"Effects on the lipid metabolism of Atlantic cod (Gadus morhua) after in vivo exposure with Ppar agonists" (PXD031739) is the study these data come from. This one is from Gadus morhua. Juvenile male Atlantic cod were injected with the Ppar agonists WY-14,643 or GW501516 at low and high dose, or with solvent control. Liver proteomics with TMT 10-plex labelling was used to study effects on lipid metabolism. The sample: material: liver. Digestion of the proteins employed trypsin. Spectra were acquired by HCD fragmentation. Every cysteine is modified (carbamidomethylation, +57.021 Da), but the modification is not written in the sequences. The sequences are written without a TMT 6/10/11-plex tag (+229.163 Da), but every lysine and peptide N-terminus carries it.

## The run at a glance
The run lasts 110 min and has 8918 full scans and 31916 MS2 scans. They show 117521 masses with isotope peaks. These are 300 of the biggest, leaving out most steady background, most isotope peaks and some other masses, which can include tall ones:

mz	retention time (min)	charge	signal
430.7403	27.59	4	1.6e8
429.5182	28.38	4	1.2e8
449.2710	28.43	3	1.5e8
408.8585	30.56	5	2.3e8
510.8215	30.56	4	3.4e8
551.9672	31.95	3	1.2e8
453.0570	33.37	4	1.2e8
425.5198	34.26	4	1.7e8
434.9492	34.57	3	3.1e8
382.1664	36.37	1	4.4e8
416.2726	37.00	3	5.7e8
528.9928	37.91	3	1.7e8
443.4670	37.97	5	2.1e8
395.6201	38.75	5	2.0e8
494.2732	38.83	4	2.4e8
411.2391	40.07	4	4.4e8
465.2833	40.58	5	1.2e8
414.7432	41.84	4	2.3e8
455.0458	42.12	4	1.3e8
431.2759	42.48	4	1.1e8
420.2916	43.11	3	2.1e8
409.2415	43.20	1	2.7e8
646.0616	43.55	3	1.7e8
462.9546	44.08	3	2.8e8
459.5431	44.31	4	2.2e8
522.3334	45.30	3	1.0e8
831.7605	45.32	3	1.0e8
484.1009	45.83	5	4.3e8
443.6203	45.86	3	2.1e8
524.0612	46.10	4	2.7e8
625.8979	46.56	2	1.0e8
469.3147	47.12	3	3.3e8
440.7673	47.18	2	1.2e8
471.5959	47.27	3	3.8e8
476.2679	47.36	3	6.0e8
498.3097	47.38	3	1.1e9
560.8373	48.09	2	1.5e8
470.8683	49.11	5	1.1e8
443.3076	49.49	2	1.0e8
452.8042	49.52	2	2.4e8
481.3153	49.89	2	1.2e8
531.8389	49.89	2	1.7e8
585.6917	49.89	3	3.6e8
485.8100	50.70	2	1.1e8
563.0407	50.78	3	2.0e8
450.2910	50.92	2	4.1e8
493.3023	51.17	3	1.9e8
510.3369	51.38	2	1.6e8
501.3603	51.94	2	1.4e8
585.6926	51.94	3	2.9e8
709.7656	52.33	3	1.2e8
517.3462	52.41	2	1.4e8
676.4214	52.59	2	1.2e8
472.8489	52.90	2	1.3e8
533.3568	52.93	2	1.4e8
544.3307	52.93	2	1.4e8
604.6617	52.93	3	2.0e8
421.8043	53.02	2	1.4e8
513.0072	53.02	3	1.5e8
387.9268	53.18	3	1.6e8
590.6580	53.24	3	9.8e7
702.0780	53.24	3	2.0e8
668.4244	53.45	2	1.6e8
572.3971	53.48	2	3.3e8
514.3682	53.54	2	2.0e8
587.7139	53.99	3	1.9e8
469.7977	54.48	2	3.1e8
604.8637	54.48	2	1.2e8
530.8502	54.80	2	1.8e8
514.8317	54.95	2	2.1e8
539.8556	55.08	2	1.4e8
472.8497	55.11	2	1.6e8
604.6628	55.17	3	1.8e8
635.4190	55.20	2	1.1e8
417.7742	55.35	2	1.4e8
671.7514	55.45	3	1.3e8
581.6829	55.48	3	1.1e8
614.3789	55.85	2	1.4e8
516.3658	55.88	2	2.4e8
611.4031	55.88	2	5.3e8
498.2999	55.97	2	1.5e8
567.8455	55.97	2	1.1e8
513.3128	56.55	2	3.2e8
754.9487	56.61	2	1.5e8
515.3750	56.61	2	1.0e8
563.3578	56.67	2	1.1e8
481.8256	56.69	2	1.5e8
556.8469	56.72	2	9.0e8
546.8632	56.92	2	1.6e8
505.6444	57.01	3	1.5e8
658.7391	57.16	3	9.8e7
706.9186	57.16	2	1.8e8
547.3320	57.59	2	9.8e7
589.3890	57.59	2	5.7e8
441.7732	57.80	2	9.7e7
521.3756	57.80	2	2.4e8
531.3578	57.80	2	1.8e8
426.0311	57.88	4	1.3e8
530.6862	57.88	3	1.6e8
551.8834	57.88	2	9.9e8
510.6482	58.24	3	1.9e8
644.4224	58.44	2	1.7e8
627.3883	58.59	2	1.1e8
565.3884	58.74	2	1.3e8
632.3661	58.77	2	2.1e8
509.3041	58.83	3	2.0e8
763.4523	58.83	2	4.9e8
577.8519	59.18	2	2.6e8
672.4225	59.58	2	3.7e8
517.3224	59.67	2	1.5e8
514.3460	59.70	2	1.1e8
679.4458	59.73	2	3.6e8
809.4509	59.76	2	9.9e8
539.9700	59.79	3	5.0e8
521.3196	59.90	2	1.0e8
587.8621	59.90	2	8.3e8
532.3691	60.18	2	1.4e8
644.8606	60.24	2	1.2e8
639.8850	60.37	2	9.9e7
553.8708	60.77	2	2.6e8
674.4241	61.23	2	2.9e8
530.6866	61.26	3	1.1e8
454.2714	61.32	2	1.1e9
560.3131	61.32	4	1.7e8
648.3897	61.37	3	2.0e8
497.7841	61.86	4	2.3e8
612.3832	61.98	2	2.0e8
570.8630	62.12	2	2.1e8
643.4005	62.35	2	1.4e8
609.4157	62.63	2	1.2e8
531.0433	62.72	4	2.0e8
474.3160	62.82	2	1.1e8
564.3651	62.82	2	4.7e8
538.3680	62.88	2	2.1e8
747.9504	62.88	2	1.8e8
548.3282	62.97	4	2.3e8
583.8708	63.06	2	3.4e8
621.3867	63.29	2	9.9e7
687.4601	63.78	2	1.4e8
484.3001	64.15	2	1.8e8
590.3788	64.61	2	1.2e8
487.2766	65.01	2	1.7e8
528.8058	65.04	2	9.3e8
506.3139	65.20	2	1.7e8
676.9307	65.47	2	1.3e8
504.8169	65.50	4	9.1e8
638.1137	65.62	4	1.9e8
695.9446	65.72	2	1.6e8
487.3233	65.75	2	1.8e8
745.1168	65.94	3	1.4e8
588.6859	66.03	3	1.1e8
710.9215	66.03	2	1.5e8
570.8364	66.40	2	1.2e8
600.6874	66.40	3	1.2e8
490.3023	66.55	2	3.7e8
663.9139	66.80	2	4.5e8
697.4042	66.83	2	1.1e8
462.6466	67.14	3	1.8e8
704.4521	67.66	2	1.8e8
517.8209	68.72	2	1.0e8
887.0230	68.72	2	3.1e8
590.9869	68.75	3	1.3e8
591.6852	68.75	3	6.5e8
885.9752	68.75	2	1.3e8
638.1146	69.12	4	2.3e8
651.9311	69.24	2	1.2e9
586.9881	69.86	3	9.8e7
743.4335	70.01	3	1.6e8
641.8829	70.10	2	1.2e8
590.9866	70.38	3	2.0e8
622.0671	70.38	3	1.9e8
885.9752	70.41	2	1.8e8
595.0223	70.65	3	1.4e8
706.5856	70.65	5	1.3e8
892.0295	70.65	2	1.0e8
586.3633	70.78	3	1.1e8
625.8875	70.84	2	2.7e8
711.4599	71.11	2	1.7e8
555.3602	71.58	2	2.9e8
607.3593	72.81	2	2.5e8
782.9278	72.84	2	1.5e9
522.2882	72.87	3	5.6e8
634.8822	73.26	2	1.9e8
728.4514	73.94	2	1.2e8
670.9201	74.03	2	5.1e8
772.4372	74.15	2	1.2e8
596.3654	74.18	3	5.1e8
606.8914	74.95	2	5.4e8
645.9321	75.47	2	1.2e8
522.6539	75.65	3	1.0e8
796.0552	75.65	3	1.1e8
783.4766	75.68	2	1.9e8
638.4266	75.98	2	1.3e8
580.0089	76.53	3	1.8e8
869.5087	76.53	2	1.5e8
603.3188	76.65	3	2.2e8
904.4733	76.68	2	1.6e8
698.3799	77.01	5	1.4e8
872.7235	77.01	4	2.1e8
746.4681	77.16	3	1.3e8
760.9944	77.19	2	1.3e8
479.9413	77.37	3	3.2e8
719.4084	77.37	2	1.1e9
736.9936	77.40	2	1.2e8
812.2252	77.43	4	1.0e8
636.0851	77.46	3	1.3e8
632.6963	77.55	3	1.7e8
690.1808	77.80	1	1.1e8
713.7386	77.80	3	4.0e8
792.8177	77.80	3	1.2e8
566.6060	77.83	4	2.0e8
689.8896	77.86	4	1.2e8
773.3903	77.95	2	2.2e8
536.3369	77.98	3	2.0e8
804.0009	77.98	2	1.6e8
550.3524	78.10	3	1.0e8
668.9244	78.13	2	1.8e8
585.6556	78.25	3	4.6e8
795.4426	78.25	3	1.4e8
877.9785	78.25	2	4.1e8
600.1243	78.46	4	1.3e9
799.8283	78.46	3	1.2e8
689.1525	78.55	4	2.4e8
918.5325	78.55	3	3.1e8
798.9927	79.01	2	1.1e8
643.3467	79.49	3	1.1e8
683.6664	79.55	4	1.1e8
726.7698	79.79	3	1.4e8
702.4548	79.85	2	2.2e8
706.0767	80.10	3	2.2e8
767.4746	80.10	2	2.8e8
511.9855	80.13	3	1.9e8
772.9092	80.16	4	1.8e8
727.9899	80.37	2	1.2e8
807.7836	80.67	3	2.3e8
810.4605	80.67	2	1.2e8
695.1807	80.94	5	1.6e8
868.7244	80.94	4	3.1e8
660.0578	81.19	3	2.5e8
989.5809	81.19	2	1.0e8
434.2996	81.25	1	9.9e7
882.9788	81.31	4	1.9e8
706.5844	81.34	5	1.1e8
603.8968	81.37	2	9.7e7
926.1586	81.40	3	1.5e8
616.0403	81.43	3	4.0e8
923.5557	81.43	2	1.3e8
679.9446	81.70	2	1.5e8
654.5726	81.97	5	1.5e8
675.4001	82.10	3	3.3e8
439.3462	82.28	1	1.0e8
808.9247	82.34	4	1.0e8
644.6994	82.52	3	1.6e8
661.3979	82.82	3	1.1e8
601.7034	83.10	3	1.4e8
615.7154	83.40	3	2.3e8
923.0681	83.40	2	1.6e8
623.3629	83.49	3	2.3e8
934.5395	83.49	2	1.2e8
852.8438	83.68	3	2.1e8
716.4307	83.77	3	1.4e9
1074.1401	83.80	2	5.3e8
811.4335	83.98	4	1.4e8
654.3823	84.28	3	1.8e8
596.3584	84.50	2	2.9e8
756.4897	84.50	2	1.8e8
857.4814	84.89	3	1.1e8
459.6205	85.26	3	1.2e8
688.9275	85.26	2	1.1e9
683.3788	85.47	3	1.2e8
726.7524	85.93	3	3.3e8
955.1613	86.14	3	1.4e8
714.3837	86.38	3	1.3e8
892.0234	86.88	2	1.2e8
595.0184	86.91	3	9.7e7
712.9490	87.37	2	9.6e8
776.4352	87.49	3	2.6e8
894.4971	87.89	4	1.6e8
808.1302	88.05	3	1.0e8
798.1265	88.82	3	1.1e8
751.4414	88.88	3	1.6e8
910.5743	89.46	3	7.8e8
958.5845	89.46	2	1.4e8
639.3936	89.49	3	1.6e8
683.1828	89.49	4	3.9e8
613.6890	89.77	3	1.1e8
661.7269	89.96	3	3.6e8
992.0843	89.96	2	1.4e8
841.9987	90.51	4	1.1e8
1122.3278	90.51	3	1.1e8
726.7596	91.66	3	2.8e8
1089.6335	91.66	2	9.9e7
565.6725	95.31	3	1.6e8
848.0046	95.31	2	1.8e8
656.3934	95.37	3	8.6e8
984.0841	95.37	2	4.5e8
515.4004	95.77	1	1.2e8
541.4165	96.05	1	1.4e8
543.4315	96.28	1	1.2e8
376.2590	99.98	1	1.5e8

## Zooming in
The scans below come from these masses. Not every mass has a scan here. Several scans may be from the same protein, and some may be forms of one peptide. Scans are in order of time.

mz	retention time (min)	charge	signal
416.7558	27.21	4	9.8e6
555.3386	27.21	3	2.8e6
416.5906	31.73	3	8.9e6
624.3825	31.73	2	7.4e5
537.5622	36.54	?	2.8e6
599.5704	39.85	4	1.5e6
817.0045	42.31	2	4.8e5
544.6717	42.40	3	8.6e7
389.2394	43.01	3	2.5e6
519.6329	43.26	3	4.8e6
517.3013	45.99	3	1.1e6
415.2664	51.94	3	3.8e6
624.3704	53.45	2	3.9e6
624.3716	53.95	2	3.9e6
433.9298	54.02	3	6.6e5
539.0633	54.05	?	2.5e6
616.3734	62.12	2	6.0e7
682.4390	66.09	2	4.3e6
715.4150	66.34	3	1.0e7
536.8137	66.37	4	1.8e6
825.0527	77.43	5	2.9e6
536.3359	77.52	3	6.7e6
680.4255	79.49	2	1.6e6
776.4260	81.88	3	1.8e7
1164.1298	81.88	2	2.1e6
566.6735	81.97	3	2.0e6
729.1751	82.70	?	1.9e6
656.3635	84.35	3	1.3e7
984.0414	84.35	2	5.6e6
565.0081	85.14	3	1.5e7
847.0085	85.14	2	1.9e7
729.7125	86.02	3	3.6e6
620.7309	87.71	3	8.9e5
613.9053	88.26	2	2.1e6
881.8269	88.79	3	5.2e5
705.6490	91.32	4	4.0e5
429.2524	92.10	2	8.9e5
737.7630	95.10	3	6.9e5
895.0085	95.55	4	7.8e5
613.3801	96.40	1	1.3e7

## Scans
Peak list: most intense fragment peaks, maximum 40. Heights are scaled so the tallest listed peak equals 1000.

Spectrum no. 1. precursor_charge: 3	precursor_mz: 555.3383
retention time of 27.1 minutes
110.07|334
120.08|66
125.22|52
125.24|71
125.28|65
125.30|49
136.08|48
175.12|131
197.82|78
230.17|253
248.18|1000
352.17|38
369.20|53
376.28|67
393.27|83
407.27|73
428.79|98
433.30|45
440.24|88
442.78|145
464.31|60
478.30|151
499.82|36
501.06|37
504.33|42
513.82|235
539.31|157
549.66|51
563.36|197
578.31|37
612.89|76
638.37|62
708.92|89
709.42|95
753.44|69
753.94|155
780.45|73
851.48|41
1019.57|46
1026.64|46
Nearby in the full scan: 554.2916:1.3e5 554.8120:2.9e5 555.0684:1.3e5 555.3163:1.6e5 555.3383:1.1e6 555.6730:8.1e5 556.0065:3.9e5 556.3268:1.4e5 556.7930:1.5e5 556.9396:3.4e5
Best hit: LLALVDTVAVGHAR
Match probability: 0.60
Not ruled out: LLALVDTAVVGHAR, 0.05; anything else, 0.35
Source protein: Rubicon autophagy regulator (rubcn, A0A8C5BUY9), if the peptide is right
What each peak is for the first candidate: 110.07: immonium H, 175.12: y1, 230.17: whole tag, 440.24: y4, 539.31: y5, 549.66: parent-NH3+++, 709.42: y7

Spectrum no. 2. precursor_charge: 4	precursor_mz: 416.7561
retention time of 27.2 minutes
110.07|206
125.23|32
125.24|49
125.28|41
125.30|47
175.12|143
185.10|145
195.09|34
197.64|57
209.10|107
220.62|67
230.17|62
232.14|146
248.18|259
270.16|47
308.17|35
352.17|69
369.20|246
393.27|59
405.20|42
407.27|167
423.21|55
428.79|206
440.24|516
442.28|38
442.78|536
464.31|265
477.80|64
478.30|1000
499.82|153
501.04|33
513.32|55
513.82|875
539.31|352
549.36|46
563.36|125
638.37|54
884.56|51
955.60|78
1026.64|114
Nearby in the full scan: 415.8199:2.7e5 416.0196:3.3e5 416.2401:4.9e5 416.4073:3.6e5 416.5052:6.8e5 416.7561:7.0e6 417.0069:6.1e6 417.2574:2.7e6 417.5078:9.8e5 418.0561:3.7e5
Best hit: LLALVDTVAVGHAR
Match probability: 0.35
Not ruled out: anything else, 0.65
Source protein: Rubicon autophagy regulator (rubcn, A0A8C5BUY9), if the peptide is right
What each peak is: 110.07: immonium H, 175.12: y1, 220.62: y4++, 230.17: whole tag, 270.16: y5++, 423.21: y4-NH3, 440.24: y4, 539.31: y5, 955.60: b7

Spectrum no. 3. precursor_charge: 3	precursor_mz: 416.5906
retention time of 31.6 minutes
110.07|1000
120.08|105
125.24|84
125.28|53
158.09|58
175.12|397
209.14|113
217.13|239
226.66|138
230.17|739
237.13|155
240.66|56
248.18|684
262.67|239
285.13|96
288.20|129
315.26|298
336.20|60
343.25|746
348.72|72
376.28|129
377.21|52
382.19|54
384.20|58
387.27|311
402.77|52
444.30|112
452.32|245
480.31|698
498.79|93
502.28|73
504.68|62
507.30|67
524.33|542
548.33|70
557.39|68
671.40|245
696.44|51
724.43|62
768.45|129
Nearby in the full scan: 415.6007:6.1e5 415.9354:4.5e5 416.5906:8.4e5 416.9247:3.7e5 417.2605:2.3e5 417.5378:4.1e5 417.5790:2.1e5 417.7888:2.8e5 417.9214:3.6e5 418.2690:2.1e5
Best hit: LHPFHVIR
Match probability: 0.99
Not ruled out: none found
Source protein: Ribosomal protein L10 (A0A8C4ZSR3)
What each peak is: 110.07: immonium H, 120.08: immonium F, 158.09: y1-NH3, 175.12: y1, 209.14: int(HV-CO), 230.17: whole tag, 237.13: int(HV), 240.66: b2++, 262.67: y4++, 285.13: int(FH), 288.20: y2, 315.26: a1, 336.20: y5++, 343.25: b1, 382.19: int(HPF), 384.20: int(FHV), 387.27: y3, 452.32: a2, 480.31: b2, 507.30: y4-NH3, 524.33: y4, 671.40: y5, 696.44: a4, 724.43: b4, 768.45: y6

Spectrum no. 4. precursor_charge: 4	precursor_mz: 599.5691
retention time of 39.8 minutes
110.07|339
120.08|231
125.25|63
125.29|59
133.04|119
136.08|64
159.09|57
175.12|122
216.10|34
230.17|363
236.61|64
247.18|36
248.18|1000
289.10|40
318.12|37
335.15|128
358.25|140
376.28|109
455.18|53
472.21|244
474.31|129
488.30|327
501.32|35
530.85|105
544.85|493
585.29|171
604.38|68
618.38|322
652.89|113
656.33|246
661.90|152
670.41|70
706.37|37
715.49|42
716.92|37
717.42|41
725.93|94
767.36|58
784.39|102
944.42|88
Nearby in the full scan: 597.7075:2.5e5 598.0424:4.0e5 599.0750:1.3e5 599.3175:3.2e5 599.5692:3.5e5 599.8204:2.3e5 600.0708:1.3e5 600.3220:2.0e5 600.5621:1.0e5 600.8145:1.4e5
Best hit: KQPYLFSQCQAIHCR isolated at M+1
Match probability: 0.99
Not ruled out: none found
Source protein: Leukotriene A(4) hydrolase (lta4h, A0A8C5AYU5)
What each peak is: 110.07: immonium H, 120.08: immonium F, 133.04: immonium C(cam), 136.08: immonium Y, 175.12: y1, 216.10: int(SQ), 230.17: whole tag, 236.61: y3++, 289.10: int(QC), 318.12: y2-NH3, 335.15: y2, 358.25: b2++, 455.18: y3-NH3, 472.21: y3, 488.30: b4++, 544.85: b5++, 585.29: y4, 618.38: b6++, 652.89: b7-H2O++, 656.33: y5, 661.90: b7++, 715.49: b2, 716.92: b8-H2O++, 717.42: b8-H2O++ 13C, 725.93: b8++, 767.36: y6-NH3, 784.39: y6, 944.42: y7

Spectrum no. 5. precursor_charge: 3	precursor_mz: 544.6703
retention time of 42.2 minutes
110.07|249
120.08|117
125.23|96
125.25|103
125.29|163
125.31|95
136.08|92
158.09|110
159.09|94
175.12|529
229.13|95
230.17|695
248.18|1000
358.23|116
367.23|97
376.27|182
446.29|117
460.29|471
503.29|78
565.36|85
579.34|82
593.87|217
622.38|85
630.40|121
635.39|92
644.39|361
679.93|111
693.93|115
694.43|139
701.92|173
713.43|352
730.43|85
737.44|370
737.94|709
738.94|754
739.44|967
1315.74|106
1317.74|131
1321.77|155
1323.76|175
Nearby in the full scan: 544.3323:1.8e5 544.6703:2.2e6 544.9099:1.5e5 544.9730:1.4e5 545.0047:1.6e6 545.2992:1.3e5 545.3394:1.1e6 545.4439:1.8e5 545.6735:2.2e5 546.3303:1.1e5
Best hit: GAFGKPLGTVAR
Match probability: 0.99
Not ruled out: none found
Source protein: Ribosomal protein L10 (A0A8C4ZSR3)
What each peak is: 120.08: immonium F, 158.09: y1-NH3, 175.12: y1, 229.13: y2-NH3, 230.17: whole tag, 358.23: b2, 460.29: b5++, 503.29: y5, 565.36: b7++, 593.87: b8++, 635.39: b9-H2O++, 644.39: b9++, 693.93: b10++, 694.43: b10++ 13C, 713.43: y7

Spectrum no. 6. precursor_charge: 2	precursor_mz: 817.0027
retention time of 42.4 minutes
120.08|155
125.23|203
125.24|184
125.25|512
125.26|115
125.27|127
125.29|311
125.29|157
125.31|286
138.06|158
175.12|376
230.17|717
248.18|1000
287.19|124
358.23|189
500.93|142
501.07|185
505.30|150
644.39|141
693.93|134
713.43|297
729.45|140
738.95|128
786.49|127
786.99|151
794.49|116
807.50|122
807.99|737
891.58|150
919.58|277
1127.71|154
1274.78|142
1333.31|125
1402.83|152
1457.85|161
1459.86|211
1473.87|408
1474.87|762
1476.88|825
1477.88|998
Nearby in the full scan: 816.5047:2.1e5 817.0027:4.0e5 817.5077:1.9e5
Best hit: GAFGKPLGTVAR isolated at M+1
Match probability: 0.99
Not ruled out: none found
Source protein: Ribosomal protein L10 (A0A8C4ZSR3)
What each peak is: 120.08: immonium F, 175.12: y1, 230.17: whole tag, 287.19: b1, 358.23: b2, 505.30: b3, 644.39: b9++, 693.93: b10++, 713.43: y7, 729.45: b11++, 807.50: parent-H2O++, 807.99: parent-NH3++, 891.58: a5, 919.58: b5, 1127.71: y9, 1274.78: y10

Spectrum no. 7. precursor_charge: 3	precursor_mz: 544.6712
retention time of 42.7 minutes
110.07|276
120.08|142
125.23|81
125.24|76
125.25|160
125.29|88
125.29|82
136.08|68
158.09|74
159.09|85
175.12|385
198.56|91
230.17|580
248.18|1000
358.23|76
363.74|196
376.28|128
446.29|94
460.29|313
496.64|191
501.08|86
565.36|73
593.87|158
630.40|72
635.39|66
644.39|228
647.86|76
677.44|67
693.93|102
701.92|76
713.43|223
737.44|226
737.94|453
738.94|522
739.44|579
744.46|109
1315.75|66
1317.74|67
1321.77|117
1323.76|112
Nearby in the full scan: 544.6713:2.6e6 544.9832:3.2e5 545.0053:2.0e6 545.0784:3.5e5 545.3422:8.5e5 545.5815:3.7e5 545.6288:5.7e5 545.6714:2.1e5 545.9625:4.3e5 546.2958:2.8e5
The same precursor as scan 5. The peaks in common include scan 5's b2, b5++, b7++, b8++, b9++, b10++, y1 and y7.
Best hit: GAFGKPLGTVAR
Match probability: 0.99
Not ruled out: none found
Source protein: Ribosomal protein L10 (A0A8C4ZSR3)
What each peak is: 120.08: immonium F, 158.09: y1-NH3, 175.12: y1, 230.17: whole tag, 358.23: b2, 460.29: b5++, 565.36: b7++, 593.87: b8++, 635.39: b9-H2O++, 644.39: b9++, 693.93: b10++, 713.43: y7

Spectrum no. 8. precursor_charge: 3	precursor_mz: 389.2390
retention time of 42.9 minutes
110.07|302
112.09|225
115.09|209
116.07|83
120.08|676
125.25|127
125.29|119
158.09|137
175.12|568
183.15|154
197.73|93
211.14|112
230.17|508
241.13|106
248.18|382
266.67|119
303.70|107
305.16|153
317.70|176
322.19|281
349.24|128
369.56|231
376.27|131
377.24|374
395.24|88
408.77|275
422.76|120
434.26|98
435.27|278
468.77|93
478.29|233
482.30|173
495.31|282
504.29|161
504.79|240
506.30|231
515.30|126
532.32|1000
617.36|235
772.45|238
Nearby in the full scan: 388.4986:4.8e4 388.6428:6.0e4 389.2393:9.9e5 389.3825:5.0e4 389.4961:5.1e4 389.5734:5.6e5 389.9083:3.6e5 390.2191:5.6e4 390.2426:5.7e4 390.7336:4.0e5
Best hit: FTRPLFR
Match probability: 0.99
Not ruled out: none found
Source protein: Leukotriene A(4) hydrolase (lta4h, A0A8C5AYU5)
What each peak is: 112.09: immonium R-NH3, 120.08: immonium F, 158.09: y1-NH3, 175.12: y1, 183.15: int(PL-CO), 211.14: int(PL), 230.17: whole tag, 266.67: y4++, 305.16: y2-NH3, 317.70: b3++, 322.19: y2, 349.24: a1, 377.24: b1, 395.24: y6++, 422.76: b5++, 435.27: y3, 478.29: b2, 515.30: y4-NH3, 532.32: y4, 617.36: b3-NH3, 772.45: y6-NH3

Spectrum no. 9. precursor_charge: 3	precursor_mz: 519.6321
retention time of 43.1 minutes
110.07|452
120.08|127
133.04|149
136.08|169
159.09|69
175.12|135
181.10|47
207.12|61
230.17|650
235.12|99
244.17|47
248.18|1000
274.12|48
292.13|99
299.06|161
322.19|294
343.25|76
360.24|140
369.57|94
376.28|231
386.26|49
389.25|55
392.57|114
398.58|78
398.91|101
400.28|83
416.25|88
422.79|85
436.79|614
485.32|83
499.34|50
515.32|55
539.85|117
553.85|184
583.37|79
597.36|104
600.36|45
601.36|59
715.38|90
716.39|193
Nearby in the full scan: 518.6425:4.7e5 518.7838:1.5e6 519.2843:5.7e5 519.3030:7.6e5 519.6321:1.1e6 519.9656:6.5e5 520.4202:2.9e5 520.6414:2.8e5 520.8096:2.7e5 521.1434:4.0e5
Best hit: WVKPHSACL isolated at M+1
Match probability: 0.99
Not ruled out: none found
Source protein: Glucose-6-phosphate 1-dehydrogenase (A0A8C4Z7F6)
What each peak is: 110.07: immonium H, 133.04: immonium C(cam), 159.09: immonium W, 230.17: whole tag, 274.12: y2-H2O, 292.13: y2, 416.25: b1, 436.79: b3++, 485.32: b4++, 515.32: b2, 553.85: b5++, 597.36: b6++

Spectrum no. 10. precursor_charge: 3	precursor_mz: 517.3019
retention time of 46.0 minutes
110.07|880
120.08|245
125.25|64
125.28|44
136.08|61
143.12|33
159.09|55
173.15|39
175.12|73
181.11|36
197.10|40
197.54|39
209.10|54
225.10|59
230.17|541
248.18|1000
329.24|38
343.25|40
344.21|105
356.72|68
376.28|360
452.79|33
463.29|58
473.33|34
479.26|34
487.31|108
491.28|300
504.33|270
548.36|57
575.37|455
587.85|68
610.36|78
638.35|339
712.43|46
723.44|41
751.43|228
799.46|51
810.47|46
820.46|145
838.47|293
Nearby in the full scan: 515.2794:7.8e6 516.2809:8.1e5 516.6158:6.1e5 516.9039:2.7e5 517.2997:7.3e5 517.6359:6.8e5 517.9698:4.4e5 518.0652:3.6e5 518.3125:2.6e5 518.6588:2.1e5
Best hit: NFFLSHAQK
Match probability: 0.99
Not ruled out: none found
Source protein: Calpain 2, (m/II) large subunit b (LOC115539935, A0A8C4YWU2)
What each peak is: 110.07: immonium H, 120.08: immonium F, 181.11: int(HA-CO), 197.10: int(SH-CO), 209.10: int(HA), 225.10: int(SH), 230.17: whole tag, 344.21: b1, 356.72: y4++, 376.28: y1, 463.29: a2, 479.26: b6-H2O++, 487.31: y2-NH3, 491.28: b2, 504.33: y2, 575.37: y3, 610.36: a3, 638.35: b3, 712.43: y4, 723.44: a4, 751.43: b4, 799.46: y5, 810.47: a5, 820.46: b5-H2O, 838.47: b5

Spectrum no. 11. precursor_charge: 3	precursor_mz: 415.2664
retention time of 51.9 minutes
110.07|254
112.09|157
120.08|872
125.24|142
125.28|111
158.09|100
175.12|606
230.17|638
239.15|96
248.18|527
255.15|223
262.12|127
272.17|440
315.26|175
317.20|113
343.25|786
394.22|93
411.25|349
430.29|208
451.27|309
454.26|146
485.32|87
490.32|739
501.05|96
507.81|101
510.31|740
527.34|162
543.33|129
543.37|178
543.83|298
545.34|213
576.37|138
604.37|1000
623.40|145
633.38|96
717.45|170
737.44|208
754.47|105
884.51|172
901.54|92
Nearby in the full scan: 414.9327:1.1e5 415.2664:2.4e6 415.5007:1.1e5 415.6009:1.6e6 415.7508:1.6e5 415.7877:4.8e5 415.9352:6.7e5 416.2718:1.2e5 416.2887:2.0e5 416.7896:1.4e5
Best hit: LFNIVRPR
Match probability: 0.99
Not ruled out: none found
Source protein: 5'-3' exoribonuclease (A0A8C4ZYF4)
What each peak is: 112.09: immonium R-NH3, 120.08: immonium F, 158.09: y1-NH3, 175.12: y1, 230.17: whole tag, 255.15: y2-NH3, 262.12: int(FN), 272.17: y2, 315.26: a1, 343.25: b1, 411.25: y3-NH3, 451.27: y7++, 490.32: b2, 510.31: y4-NH3, 527.34: y4, 576.37: a3, 604.37: b3, 623.40: y5-NH3, 717.45: b4, 737.44: y6-NH3, 754.47: y6, 884.51: y7-NH3, 901.54: y7

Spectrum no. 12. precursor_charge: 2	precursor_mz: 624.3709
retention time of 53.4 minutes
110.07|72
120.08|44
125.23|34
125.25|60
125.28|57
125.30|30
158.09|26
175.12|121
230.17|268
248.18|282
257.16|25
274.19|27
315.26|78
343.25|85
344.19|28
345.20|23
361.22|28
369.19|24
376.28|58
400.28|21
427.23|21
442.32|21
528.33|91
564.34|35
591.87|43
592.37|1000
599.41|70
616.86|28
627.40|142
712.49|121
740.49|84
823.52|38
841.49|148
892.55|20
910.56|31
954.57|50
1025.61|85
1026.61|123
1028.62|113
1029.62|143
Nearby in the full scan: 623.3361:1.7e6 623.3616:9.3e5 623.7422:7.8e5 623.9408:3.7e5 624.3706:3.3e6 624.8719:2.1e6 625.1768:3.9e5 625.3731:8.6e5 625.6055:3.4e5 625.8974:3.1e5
Best hit: IGQVIM(ox)SVR
Match probability: 0.99
Not ruled out: none found
Source protein: Ribosomal protein L10 (A0A8C4ZSR3)
What each peak is: 158.09: y1-NH3, 175.12: y1, 230.17: whole tag, 257.16: y2-NH3, 274.19: y2, 315.26: a1, 343.25: b1, 344.19: y3-NH3, 361.22: y3, 400.28: b2, 528.33: b3, 592.37: parent-CH4SO++, 599.41: a4, 627.40: b4, 712.49: a5, 740.49: b5, 823.52: b6-CH4SO, 841.49: y8-CH4SO, 910.56: b7-CH4SO

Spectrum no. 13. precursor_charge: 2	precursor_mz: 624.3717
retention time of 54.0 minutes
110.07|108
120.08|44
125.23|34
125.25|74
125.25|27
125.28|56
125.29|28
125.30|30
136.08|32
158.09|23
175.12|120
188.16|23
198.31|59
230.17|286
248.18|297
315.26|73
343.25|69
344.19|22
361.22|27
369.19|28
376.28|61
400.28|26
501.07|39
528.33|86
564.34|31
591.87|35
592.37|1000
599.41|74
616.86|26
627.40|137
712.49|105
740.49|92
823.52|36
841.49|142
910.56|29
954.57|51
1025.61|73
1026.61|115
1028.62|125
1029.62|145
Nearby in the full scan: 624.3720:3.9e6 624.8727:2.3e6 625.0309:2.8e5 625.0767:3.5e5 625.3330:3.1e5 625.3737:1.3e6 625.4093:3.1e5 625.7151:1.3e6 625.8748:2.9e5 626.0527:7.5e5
The same precursor as scan 12. Shared peaks include scan 12's b1, b2, b3, b4, b5, y1 and y3.
Best hit: IGQVIM(ox)SVR
Match probability: 0.99
Not ruled out: none found
Source protein: Ribosomal protein L10 (A0A8C4ZSR3)
What each peak is: 158.09: y1-NH3, 175.12: y1, 230.17: whole tag, 315.26: a1, 343.25: b1, 344.19: y3-NH3, 361.22: y3, 400.28: b2, 528.33: b3, 592.37: parent-CH4SO++, 599.41: a4, 627.40: b4, 712.49: a5, 740.49: b5, 823.52: b6-CH4SO, 841.49: y8-CH4SO, 910.56: b7-CH4SO

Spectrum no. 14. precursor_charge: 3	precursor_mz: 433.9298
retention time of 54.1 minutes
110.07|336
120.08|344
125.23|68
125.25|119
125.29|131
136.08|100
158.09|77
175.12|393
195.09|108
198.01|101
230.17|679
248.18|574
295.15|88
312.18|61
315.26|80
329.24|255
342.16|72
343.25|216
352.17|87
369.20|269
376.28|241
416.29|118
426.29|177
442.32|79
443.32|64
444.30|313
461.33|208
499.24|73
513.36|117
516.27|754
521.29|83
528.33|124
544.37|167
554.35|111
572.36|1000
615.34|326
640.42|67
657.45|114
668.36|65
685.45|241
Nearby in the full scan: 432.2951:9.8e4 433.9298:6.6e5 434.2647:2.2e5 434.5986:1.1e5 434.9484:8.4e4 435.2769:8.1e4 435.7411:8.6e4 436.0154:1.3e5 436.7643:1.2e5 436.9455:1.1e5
Best hit: LTQIVFGHR
Match probability: 0.99
Not ruled out: none found
Source protein: LPS responsive beige-like anchor protein (LRBA, A0A8C5AQY8)
What each peak is: 110.07: immonium H, 120.08: immonium F, 158.09: y1-NH3, 175.12: y1, 195.09: int(GH), 230.17: whole tag, 295.15: y2-NH3, 312.18: y2, 315.26: a1, 342.16: int(FGH), 343.25: b1, 352.17: y3-NH3, 369.20: y3, 426.29: b2-H2O, 444.30: b2, 499.24: y4-NH3, 516.27: y4, 544.37: a3, 554.35: b3-H2O, 572.36: b3, 615.34: y5, 657.45: a4, 685.45: b4

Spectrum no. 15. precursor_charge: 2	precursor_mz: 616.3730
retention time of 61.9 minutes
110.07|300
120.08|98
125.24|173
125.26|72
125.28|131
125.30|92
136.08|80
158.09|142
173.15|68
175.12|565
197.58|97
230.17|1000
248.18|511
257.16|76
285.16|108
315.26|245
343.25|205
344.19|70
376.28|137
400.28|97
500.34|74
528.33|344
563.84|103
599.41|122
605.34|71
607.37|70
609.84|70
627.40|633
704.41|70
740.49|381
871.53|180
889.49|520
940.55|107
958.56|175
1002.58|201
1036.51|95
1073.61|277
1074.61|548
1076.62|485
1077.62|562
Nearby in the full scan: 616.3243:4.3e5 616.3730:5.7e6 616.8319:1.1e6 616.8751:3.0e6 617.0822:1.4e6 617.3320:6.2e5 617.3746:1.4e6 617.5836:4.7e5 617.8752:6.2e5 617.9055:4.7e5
Relative to scan 12, the neutral mass is about 16.00 Da lighter. Recurring here: scan 12's b1, b2, b3, b4, b5 and y1.
Best hit: IGQVIMSVR
Match probability: 0.99
Not ruled out: none found
Source protein: Ribosomal protein L10 (A0A8C4ZSR3)
What each peak is: 158.09: y1-NH3, 175.12: y1, 230.17: whole tag, 257.16: y2-NH3, 285.16: int(GQV), 315.26: a1, 343.25: b1, 344.19: y3-NH3, 400.28: b2, 500.34: a3, 528.33: b3, 599.41: a4, 605.34: y5, 607.37: parent-H2O++, 627.40: b4, 704.41: y6, 740.49: b5, 871.53: b6, 889.49: y8, 940.55: b7-H2O, 958.56: b7

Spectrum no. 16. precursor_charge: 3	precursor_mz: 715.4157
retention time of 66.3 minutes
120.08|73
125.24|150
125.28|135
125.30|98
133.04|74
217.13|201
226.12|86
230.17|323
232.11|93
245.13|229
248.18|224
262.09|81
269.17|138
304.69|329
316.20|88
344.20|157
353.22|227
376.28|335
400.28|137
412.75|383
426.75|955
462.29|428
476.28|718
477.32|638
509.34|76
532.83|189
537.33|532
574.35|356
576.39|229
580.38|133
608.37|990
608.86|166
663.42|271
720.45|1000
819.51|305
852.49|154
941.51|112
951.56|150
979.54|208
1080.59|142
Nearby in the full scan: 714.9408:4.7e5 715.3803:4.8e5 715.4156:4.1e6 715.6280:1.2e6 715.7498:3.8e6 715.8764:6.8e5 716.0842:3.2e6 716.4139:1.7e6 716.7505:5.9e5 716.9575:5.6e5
Best hit: GLHAPFVLTCVGSVTK
Match probability: 0.99
Not ruled out: none found
Source protein: 5'-3' exoribonuclease (A0A8C4ZYF4)
What each peak is: 120.08: immonium F, 133.04: immonium C(cam), 217.13: int(PF-CO), 230.17: whole tag, 245.13: int(PF), 262.09: int(TC), 269.17: b3++, 304.69: b4++, 344.20: int(PFV), 353.22: b5++, 376.28: y1, 400.28: b2, 426.75: b6++, 476.28: b7++, 477.32: y2, 509.34: a3, 532.83: b8++, 537.33: b3, 574.35: b9-H2O++, 576.39: y3, 580.38: a4, 608.37: b4, 663.42: y4, 720.45: y5, 819.51: y6, 852.49: b6, 951.56: b7, 979.54: y7, 1080.59: y8

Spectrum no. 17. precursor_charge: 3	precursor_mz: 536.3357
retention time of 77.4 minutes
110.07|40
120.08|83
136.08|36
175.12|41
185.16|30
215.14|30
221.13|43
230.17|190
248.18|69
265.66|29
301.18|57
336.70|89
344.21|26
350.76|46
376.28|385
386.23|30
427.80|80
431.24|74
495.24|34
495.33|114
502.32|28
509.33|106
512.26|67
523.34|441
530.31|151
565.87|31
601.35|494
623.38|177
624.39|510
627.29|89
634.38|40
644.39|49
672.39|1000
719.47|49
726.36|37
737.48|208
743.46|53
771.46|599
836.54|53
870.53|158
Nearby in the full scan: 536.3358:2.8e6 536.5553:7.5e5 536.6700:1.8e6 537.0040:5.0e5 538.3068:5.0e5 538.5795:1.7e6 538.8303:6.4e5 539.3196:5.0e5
Best hit: NSVAAVVLTFK
Match probability: 0.99
Not ruled out: none found
Source protein: Glucose-6-phosphate 1-dehydrogenase (A0A8C4Z7F6)
What each peak is: 120.08: immonium F, 215.14: int(LT), 230.17: whole tag, 344.21: b1, 376.28: y1, 431.24: b2, 502.32: a3, 523.34: y2, 530.31: b3, 601.35: b4, 624.39: y3, 644.39: a5, 672.39: b5, 719.47: y4-H2O, 737.48: y4, 743.46: a6, 771.46: b6, 836.54: y5, 870.53: b7

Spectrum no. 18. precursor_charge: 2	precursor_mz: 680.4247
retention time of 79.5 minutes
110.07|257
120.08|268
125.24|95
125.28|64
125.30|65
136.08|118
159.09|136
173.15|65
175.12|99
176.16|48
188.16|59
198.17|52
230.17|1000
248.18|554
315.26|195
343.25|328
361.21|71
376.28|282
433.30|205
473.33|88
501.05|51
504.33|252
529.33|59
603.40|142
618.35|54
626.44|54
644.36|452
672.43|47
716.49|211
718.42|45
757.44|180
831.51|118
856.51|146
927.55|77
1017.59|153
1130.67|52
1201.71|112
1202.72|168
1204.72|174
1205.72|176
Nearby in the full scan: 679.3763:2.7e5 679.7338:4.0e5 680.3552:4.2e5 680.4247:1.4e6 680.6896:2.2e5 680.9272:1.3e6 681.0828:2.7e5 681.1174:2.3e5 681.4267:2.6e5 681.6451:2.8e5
Best hit: LWDLVAGK
Match probability: 0.99
Not ruled out: none found
Source protein: Pleiotropic regulator 1 (plrg1, A0A8C5AHC5)
What each peak is: 159.09: immonium W, 230.17: whole tag, 315.26: a1, 343.25: b1, 376.28: y1, 433.30: y2, 504.33: y3, 529.33: b2, 603.40: y4, 644.36: b3, 716.49: y5, 757.44: b4, 831.51: y6, 856.51: b5, 927.55: b6, 1017.59: y7

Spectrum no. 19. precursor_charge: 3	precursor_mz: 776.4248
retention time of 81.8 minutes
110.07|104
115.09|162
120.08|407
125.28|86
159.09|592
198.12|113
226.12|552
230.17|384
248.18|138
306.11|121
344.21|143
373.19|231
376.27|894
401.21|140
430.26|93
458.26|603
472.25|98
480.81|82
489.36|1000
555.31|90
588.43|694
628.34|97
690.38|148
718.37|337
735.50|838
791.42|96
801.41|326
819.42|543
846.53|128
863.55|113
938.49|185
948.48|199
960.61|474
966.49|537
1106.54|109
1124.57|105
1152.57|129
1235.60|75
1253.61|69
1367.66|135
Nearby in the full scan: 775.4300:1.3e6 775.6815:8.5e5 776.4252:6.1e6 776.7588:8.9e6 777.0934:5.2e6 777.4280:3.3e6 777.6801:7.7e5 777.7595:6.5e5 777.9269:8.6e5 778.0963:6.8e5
Best hit: NNPYTFWTNPQFVIK
Match probability: 0.99
Not ruled out: none found
Source protein: Calpain 2, (m/II) large subunit b (LOC115539935, A0A8C4YWU2)
What each peak is: 120.08: immonium F, 159.09: immonium W, 198.12: int(PQ-CO), 226.12: int(PQ), 230.17: whole tag, 344.21: b1, 373.19: int(PQF), 376.27: y1, 430.26: a2, 458.26: b2, 472.25: int(PQFV), 480.81: y6++, 489.36: y2, 555.31: b3, 588.43: y3, 690.38: a4, 718.37: b4, 735.50: y4, 791.42: a5, 801.41: b5-H2O, 819.42: b5, 846.53: y5-NH3, 863.55: y5, 938.49: a6, 948.48: b6-H2O, 960.61: y6, 966.49: b6, 1124.57: a7, 1152.57: b7, 1235.60: b8-H2O, 1253.61: b8, 1367.66: b9

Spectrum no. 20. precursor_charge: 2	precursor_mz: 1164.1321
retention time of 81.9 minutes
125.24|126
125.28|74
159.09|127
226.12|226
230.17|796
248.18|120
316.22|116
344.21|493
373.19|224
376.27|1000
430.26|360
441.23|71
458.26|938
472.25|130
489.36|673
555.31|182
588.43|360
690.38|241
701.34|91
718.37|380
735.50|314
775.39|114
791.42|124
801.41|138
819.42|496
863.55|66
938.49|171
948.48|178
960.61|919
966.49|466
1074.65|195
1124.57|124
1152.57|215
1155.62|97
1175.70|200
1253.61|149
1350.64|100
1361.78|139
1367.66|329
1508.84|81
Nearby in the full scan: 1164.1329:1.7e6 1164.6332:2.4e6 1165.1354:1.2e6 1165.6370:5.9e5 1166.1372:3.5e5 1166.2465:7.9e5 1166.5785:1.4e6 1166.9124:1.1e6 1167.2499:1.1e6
The same neutral mass as scan 19, at another charge and at about the same time. Shared peaks include scan 19's b8, b9, y1, y2, y3, y4, y5 and y6.
Best hit: NNPYTFWTNPQFVIK
Match probability: 0.99
Not ruled out: none found
Source protein: Calpain 2, (m/II) large subunit b (LOC115539935, A0A8C4YWU2)
What each peak is: 159.09: immonium W, 226.12: int(PQ), 230.17: whole tag, 316.22: a1, 344.21: b1, 373.19: int(PQF), 376.27: y1, 430.26: a2, 441.23: b2-NH3, 458.26: b2, 472.25: int(PQFV), 489.36: y2, 555.31: b3, 588.43: y3, 690.38: a4, 701.34: b4-NH3, 718.37: b4, 735.50: y4, 791.42: a5, 801.41: b5-H2O, 819.42: b5, 863.55: y5, 938.49: a6, 948.48: b6-H2O, 960.61: y6, 966.49: b6, 1074.65: y7, 1124.57: a7, 1152.57: b7, 1155.62: parent-NH3++, 1175.70: y8, 1253.61: b8, 1350.64: b9-NH3, 1361.78: y9, 1367.66: b9, 1508.84: y10

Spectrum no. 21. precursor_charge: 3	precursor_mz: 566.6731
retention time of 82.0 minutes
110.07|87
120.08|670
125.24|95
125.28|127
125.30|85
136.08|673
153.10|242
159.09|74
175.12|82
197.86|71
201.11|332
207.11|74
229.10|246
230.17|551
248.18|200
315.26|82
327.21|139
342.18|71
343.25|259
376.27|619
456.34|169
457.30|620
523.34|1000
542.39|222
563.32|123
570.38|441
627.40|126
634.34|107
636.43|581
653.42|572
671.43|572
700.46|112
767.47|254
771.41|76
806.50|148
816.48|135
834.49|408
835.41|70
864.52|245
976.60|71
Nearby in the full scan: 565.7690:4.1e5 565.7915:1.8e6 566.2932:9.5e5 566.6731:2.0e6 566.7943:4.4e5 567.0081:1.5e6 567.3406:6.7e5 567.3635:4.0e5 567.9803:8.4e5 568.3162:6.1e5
Best hit: LNITYPMLFK
Match probability: 0.99
Not ruled out: none found
Source protein: Uncharacterized protein (A0A8C5CEI1)
What each peak is: 120.08: immonium F, 136.08: immonium Y, 201.11: int(PM-CO), 229.10: int(PM), 230.17: whole tag, 315.26: a1, 342.18: int(PML), 343.25: b1, 376.27: y1, 457.30: b2, 523.34: y2, 542.39: a3, 570.38: b3, 636.43: y3, 653.42: b4-H2O, 671.43: b4, 767.47: y4, 806.50: a5, 816.48: b5-H2O, 834.49: b5, 864.52: y5

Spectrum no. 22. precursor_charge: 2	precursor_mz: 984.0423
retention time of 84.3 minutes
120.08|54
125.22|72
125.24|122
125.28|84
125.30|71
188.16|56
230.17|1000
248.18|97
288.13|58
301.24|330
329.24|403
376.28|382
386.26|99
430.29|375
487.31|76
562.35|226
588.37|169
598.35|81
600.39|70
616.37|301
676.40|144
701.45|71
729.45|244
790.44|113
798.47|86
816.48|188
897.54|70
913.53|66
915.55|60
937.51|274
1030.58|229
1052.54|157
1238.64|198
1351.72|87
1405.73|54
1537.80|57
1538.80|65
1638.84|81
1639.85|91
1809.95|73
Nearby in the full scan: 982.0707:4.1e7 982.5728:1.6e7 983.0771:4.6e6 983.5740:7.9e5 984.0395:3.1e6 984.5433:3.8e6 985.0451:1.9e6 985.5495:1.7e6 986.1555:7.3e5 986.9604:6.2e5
Best hit: VTWLSVDFNNWK
Match probability: 0.99
Not ruled out: none found
Source protein: Prostaglandin E synthase 3 (A0A8C4Z7C8)
What each peak is: 120.08: immonium F, 230.17: whole tag, 288.13: int(TW), 301.24: a1, 329.24: b1, 376.28: y1, 430.29: b2, 562.35: y2, 588.37: a3, 598.35: b3-H2O, 616.37: b3, 676.40: y3, 701.45: a4, 729.45: b4, 790.44: y4, 798.47: b5-H2O, 816.48: b5, 897.54: b6-H2O, 915.55: b6, 937.51: y5, 1030.58: b7, 1052.54: y6, 1238.64: y8, 1351.72: y9, 1405.73: b10, 1537.80: y10, 1538.80: y10 13C, 1638.84: y11, 1639.85: y11 13C

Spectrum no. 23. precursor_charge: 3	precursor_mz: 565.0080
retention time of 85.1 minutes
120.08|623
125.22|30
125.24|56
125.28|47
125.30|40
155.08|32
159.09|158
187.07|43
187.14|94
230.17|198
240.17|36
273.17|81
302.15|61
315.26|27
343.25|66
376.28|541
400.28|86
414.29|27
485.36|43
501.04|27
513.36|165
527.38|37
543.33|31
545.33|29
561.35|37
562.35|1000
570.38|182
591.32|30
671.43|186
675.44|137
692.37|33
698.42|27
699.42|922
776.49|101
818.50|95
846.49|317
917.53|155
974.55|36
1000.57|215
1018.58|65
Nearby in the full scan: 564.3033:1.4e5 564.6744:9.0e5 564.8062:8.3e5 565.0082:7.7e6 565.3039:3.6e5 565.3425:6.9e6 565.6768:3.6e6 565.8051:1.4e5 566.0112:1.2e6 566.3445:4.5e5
Best hit: LGLGEFATLWK
Match probability: 0.99
Not ruled out: none found
Source protein: Calpain 2, (m/II) large subunit b (LOC115539935, A0A8C4YWU2)
What each peak is: 120.08: immonium F, 159.09: immonium W, 187.07: int(GE), 230.17: whole tag, 273.17: y2-NH3++, 315.26: a1, 343.25: b1, 376.28: y1, 400.28: b2, 485.36: a3, 513.36: b3, 545.33: y2-NH3, 562.35: y2, 570.38: b4, 671.43: a5, 675.44: y3, 699.42: b5, 776.49: y4, 818.50: a6, 846.49: b6, 917.53: b7, 1000.57: b8-H2O, 1018.58: b8

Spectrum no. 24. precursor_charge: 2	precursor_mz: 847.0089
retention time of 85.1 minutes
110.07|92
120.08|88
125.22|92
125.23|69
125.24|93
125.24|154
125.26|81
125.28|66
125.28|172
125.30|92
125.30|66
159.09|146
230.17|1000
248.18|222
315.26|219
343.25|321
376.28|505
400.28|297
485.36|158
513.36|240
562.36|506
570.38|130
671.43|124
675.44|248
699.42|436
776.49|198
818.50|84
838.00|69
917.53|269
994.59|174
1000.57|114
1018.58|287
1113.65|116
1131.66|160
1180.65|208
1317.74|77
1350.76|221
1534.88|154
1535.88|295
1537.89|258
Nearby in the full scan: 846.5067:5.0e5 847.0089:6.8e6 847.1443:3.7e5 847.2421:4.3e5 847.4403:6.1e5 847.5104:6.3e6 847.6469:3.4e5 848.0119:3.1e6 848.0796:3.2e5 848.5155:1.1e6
Same neutral mass as scan 23, at another charge and at about the same time. The peaks in common include that scan's b4, b5, b7, b8, y1, y2, y3 and y4.
Best hit: LGLGEFATLWK
Match probability: 0.99
Not ruled out: none found
Source protein: Calpain 2, (m/II) large subunit b (LOC115539935, A0A8C4YWU2)
What each peak is: 120.08: immonium F, 159.09: immonium W, 230.17: whole tag, 315.26: a1, 343.25: b1, 376.28: y1, 400.28: b2, 485.36: a3, 513.36: b3, 562.36: y2, 570.38: b4, 671.43: a5, 675.44: y3, 699.42: b5, 776.49: y4, 838.00: parent-H2O++, 917.53: b7, 994.59: y6, 1000.57: b8-H2O, 1018.58: b8, 1113.65: b9-H2O, 1131.66: b9, 1180.65: y8, 1317.74: b10, 1350.76: y10

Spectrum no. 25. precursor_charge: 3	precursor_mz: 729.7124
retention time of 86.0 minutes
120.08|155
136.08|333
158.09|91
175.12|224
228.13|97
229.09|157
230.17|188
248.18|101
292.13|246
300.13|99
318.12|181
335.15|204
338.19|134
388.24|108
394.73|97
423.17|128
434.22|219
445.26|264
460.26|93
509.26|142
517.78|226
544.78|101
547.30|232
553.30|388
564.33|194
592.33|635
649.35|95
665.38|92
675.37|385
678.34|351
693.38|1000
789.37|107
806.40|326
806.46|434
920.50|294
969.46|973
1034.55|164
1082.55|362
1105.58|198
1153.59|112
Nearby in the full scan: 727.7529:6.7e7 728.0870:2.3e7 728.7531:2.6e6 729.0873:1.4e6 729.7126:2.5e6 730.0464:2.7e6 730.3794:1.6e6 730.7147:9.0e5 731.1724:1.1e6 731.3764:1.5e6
Best hit: SAGFTLNNAIYQMLVCR
Match probability: 0.99
Not ruled out: none found
Source protein: Calpain 2, (m/II) large subunit b (LOC115539935, A0A8C4YWU2)
What each peak is: 120.08: immonium F, 136.08: immonium Y, 158.09: y1-NH3, 175.12: y1, 228.13: int(LN), 229.09: int(NN), 230.17: whole tag, 292.13: int(YQ), 300.13: int(NNA), 318.12: y2-NH3, 335.15: y2, 388.24: b2, 423.17: int(YQM), 434.22: y3, 445.26: b3, 547.30: y4, 564.33: a4, 592.33: b4, 665.38: a5, 675.37: b5-H2O, 678.34: y5, 693.38: b5, 789.37: y6-NH3, 806.40: y6, 806.46: b6, 920.50: b7, 969.46: y7, 1034.55: b8, 1082.55: y8, 1105.58: b9, 1153.59: y9

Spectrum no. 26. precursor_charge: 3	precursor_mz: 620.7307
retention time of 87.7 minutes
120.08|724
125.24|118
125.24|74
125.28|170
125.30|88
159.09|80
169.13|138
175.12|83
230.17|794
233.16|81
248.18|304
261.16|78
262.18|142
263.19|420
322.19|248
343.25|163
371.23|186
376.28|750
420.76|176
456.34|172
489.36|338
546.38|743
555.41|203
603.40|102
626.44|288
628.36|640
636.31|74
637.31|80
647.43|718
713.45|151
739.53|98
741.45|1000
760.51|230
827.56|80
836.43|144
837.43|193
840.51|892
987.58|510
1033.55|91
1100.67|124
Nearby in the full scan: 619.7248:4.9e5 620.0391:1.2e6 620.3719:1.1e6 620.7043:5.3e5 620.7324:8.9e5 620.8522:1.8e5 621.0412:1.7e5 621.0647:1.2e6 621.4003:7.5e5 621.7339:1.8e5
Best hit: INGNLVFLITGIK
Match probability: 0.99
Not ruled out: none found
Source protein: receptor protein-tyrosine kinase (ERBB4, A0A8C5BVU3)
What each peak is: 120.08: immonium F, 230.17: whole tag, 233.16: int(FL-CO), 261.16: int(FL), 343.25: b1, 376.28: y1, 489.36: y2, 546.38: y3, 628.36: b4, 647.43: y4, 713.45: a5, 741.45: b5, 760.51: y5, 840.51: b6, 987.58: b7, 1100.67: b8
Another precursor seems to contribute: LLVALSPVSLAQDFR (3+, m/z 620.04): 175.12: y1, 322.19: y2, 456.34: b2, 555.41: b3, 626.44: b4, 636.31: y5, 739.53: b5, 836.43: y7

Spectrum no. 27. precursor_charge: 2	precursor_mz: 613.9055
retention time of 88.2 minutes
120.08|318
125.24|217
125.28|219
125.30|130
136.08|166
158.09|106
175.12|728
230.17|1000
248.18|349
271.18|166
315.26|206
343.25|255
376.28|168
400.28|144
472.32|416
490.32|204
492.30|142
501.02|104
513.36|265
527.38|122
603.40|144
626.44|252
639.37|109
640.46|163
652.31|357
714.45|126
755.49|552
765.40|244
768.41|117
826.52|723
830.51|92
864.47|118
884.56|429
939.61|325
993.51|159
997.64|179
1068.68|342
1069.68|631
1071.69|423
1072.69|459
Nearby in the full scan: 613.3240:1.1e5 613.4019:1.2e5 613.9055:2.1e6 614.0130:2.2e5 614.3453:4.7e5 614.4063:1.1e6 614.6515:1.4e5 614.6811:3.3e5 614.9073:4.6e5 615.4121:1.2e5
Best hit: LGLLEALLR
Match probability: 0.99
Not ruled out: none found
Source protein: THO complex subunit 2 (A0A8C5FUR6)
What each peak is: 158.09: y1-NH3, 175.12: y1, 230.17: whole tag, 271.18: y2-NH3, 315.26: a1, 343.25: b1, 400.28: b2, 472.32: y4, 513.36: b3, 626.44: b4, 714.45: y6, 755.49: b5, 826.52: b6, 884.56: y8, 939.61: b7

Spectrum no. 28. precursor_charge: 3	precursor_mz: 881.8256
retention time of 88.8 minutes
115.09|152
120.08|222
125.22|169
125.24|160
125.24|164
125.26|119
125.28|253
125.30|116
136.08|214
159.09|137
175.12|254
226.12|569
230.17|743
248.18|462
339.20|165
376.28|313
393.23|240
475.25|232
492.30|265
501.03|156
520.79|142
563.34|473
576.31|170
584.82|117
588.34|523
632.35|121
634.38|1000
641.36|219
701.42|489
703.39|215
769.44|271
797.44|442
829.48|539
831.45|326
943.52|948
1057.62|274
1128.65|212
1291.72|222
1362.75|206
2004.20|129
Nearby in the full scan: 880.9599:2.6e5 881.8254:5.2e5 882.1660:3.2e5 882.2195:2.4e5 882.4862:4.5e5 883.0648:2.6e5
Best hit: NMLLQNPQLAYALLQAQVVMR
Match probability: 0.99
Not ruled out: none found
Source protein: Cleavage stimulation factor, 3' pre-RNA, subunit 2 (CSTF2, A0A8C5A7V7)
What each peak is: 136.08: immonium Y, 175.12: y1, 226.12: int(PQ), 230.17: whole tag, 339.20: int(PQL), 475.25: b2, 588.34: b3, 632.35: y5, 701.42: b4, 703.39: y6, 829.48: b5, 831.45: y7, 943.52: b6, 1057.62: y9, 1128.65: y10, 1291.72: y11, 1362.75: y12

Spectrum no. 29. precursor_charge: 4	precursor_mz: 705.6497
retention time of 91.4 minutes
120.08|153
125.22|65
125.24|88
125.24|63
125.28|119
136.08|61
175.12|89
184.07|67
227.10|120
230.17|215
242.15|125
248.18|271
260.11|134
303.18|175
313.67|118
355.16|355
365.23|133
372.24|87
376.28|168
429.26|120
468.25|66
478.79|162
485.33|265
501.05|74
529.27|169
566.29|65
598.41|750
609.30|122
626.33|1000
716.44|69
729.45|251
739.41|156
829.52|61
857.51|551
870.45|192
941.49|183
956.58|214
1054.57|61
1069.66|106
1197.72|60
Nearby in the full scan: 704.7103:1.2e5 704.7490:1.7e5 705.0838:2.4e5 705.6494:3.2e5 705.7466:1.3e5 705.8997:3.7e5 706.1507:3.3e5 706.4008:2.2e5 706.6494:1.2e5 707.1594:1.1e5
Best hit: AALIMQVLQLTPEQIAMLPPEQR
Match probability: 0.99
Not ruled out: none found
Source protein: Cleavage stimulation factor, 3' pre-RNA, subunit 2 (CSTF2, A0A8C5A7V7)
What each peak is: 175.12: y1, 227.10: int(PE), 230.17: whole tag, 242.15: int(LQ), 260.11: int(MQ), 303.18: y2, 313.67: y5++, 355.16: int(PEQ), 372.24: b2, 468.25: int(PEQI), 485.33: b3, 529.27: y4, 598.41: b4, 609.30: y5-NH3, 626.33: y5, 729.45: b5, 739.41: y6, 829.52: a6, 857.51: b6, 870.45: y7, 941.49: y8, 956.58: b7, 1054.57: y9, 1069.66: b8, 1197.72: b9

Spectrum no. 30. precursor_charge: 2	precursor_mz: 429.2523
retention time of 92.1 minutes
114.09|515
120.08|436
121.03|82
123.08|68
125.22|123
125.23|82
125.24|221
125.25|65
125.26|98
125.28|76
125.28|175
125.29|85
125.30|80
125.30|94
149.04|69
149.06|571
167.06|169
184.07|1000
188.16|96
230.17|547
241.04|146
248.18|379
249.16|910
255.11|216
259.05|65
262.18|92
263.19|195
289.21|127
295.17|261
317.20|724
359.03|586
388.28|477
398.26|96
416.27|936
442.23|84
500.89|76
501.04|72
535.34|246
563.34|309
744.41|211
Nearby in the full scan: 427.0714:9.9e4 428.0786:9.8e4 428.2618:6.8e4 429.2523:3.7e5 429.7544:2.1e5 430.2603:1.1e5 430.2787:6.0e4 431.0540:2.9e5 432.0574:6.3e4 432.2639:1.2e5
Best hit: none found

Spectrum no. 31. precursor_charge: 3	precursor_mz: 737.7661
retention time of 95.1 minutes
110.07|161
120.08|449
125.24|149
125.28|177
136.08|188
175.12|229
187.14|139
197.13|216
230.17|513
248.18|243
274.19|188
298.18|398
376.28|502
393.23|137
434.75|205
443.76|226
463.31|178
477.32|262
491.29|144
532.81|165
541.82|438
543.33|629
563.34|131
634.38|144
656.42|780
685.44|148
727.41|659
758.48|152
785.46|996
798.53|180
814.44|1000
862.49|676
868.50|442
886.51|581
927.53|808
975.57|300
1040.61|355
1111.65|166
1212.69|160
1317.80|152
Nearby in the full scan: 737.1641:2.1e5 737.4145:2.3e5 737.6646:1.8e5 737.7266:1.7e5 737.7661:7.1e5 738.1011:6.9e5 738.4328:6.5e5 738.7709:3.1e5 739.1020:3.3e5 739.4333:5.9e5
Best hit: EALIETLTAILSPVQEVR
Match probability: 0.99
Not ruled out: none found
Source protein: Importin 9 (ipo9, A0A8C5CVW2)
What each peak is: 175.12: y1, 197.13: int(PV), 230.17: whole tag, 274.19: y2, 298.18: int(LSP), 543.33: b3, 656.42: b4, 727.41: y6, 785.46: b5, 814.44: y7, 868.50: b6-H2O, 886.51: b6, 927.53: y8, 1040.61: y9, 1111.65: y10, 1212.69: y11

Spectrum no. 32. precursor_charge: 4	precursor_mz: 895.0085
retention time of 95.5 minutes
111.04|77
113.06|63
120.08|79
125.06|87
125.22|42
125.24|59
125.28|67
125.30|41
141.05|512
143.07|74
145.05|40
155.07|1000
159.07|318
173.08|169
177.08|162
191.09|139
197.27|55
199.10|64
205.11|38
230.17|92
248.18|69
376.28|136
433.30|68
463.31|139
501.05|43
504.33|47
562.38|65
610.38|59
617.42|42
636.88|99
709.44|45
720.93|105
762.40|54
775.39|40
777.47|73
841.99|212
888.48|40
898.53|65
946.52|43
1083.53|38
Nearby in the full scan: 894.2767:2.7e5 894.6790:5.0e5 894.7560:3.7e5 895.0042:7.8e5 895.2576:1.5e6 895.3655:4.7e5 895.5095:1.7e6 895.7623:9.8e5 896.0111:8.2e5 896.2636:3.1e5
Best hit: LKTEDLNPALELFGEILQEAGQFVSK
Match probability: 0.90
Not ruled out: none found
Source protein: Polyamine oxidase (paox, A0A8C5CVG2)
What each peak is: 120.08: immonium F, 230.17: whole tag, 376.28: y1, 463.31: y2, 562.38: y3, 636.88: b7++, 709.44: y4, 720.93: b9++, 777.47: b10++, 841.99: b11++, 898.53: b12++

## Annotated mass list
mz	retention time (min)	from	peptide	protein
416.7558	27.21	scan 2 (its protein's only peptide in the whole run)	LLALVDTVAVGHAR (only a guess)	rubcn, if the peptide is right (rests on one peptide)
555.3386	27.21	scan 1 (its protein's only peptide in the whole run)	LLALVDTVAVGHAR (uncertain)	rubcn, if the peptide is right (rests on one peptide)
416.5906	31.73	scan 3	LHPFHVIR	Ribosomal protein L10 (A0A8C4ZSR3)
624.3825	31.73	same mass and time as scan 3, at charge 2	LHPFHVIR	Ribosomal protein L10 (A0A8C4ZSR3)
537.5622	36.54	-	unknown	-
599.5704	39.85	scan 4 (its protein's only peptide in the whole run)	KQPYLFSQCQAIHCR isolated at M+1	lta4h (rests on one peptide)
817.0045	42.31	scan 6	GAFGKPLGTVAR isolated at M+1	Ribosomal protein L10 (A0A8C4ZSR3)
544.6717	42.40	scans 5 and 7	GAFGKPLGTVAR	Ribosomal protein L10 (A0A8C4ZSR3)
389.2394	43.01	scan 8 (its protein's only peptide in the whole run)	FTRPLFR	lta4h (rests on one peptide)
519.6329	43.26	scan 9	WVKPHSACL isolated at M+1	Glucose-6-phosphate 1-dehydrogenase (A0A8C4Z7F6)
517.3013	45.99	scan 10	NFFLSHAQK	Calpain 2, (m/II) large subunit b (A0A8C4YWU2)
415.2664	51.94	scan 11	LFNIVRPR	5'-3' exoribonuclease (A0A8C4ZYF4)
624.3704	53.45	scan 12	IGQVIM(ox)SVR	Ribosomal protein L10 (A0A8C4ZSR3)
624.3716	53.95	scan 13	IGQVIM(ox)SVR	Ribosomal protein L10 (A0A8C4ZSR3)
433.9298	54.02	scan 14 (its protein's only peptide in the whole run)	LTQIVFGHR	LRBA (rests on one peptide)
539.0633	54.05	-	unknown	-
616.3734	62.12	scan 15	IGQVIMSVR	Ribosomal protein L10 (A0A8C4ZSR3)
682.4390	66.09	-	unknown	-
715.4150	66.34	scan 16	GLHAPFVLTCVGSVTK	5'-3' exoribonuclease (A0A8C4ZYF4)
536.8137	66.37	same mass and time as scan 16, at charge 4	GLHAPFVLTCVGSVTK	5'-3' exoribonuclease (A0A8C4ZYF4)
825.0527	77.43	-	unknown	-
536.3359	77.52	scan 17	NSVAAVVLTFK	Glucose-6-phosphate 1-dehydrogenase (A0A8C4Z7F6)
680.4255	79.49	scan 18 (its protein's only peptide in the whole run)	LWDLVAGK	plrg1 (rests on one peptide)
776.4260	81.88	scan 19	NNPYTFWTNPQFVIK	Calpain 2, (m/II) large subunit b (A0A8C4YWU2)
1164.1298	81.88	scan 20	NNPYTFWTNPQFVIK	Calpain 2, (m/II) large subunit b (A0A8C4YWU2)
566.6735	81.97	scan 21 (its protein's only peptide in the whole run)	LNITYPMLFK	Uncharacterized protein (A0A8C5CEI1) (rests on one peptide)
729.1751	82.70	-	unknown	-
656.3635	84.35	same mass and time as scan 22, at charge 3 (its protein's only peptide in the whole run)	VTWLSVDFNNWK	Prostaglandin E synthase 3 (A0A8C4Z7C8) (rests on one peptide)
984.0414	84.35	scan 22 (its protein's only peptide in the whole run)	VTWLSVDFNNWK	Prostaglandin E synthase 3 (A0A8C4Z7C8) (rests on one peptide)
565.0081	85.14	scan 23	LGLGEFATLWK	Calpain 2, (m/II) large subunit b (A0A8C4YWU2)
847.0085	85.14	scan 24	LGLGEFATLWK	Calpain 2, (m/II) large subunit b (A0A8C4YWU2)
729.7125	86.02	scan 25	SAGFTLNNAIYQMLVCR	Calpain 2, (m/II) large subunit b (A0A8C4YWU2)
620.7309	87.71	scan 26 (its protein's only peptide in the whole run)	INGNLVFLITGIK	ERBB4 (rests on one peptide)
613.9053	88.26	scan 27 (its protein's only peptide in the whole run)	LGLLEALLR	THO complex subunit 2 (A0A8C5FUR6) (rests on one peptide)
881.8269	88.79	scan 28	NMLLQNPQLAYALLQAQVVMR	CSTF2
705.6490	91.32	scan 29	AALIMQVLQLTPEQIAMLPPEQR	CSTF2
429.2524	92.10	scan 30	unknown	-
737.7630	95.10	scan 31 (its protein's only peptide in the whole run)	EALIETLTAILSPVQEVR	ipo9 (rests on one peptide)
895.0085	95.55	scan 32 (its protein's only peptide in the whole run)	LKTEDLNPALELFGEILQEAGQFVSK	paox (rests on one peptide)
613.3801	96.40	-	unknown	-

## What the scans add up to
- Scans 3, 5, 6, 7, 12, 13 and 15: 3 peptides of Ribosomal protein L10 (A0A8C4ZSR3). These scans cover residues 96-103, 122-133 and 136-144 of its 220 residues.
- Scans 4 and 8: 2 peptides of Leukotriene A(4) hydrolase (lta4h, A0A8C5AYU5). These scans cover residues 127-141 and 566-572 of its 614 residues.
- Scans 9 and 17: 2 peptides of Glucose-6-phosphate 1-dehydrogenase (A0A8C4Z7F6). These scans cover residues 198-208 and 439-447 of its 447 residues.
- Scans 10, 19, 20, 23, 24 and 25: 4 peptides of Calpain 2, (m/II) large subunit b (LOC115539935, A0A8C4YWU2). These scans cover residues 373-387, 448-456, 589-599 and 630-646 of its 697 residues.
- Scans 11 and 16: 2 peptides of 5'-3' exoribonuclease (A0A8C4ZYF4). These scans cover residues 44-59 and 137-144 of its 1030 residues.
- Scans 28 and 29: 2 peptides of Cleavage stimulation factor, 3' pre-RNA, subunit 2 (CSTF2, A0A8C5A7V7). These scans cover residues 170-190 and 456-478 of its 495 residues.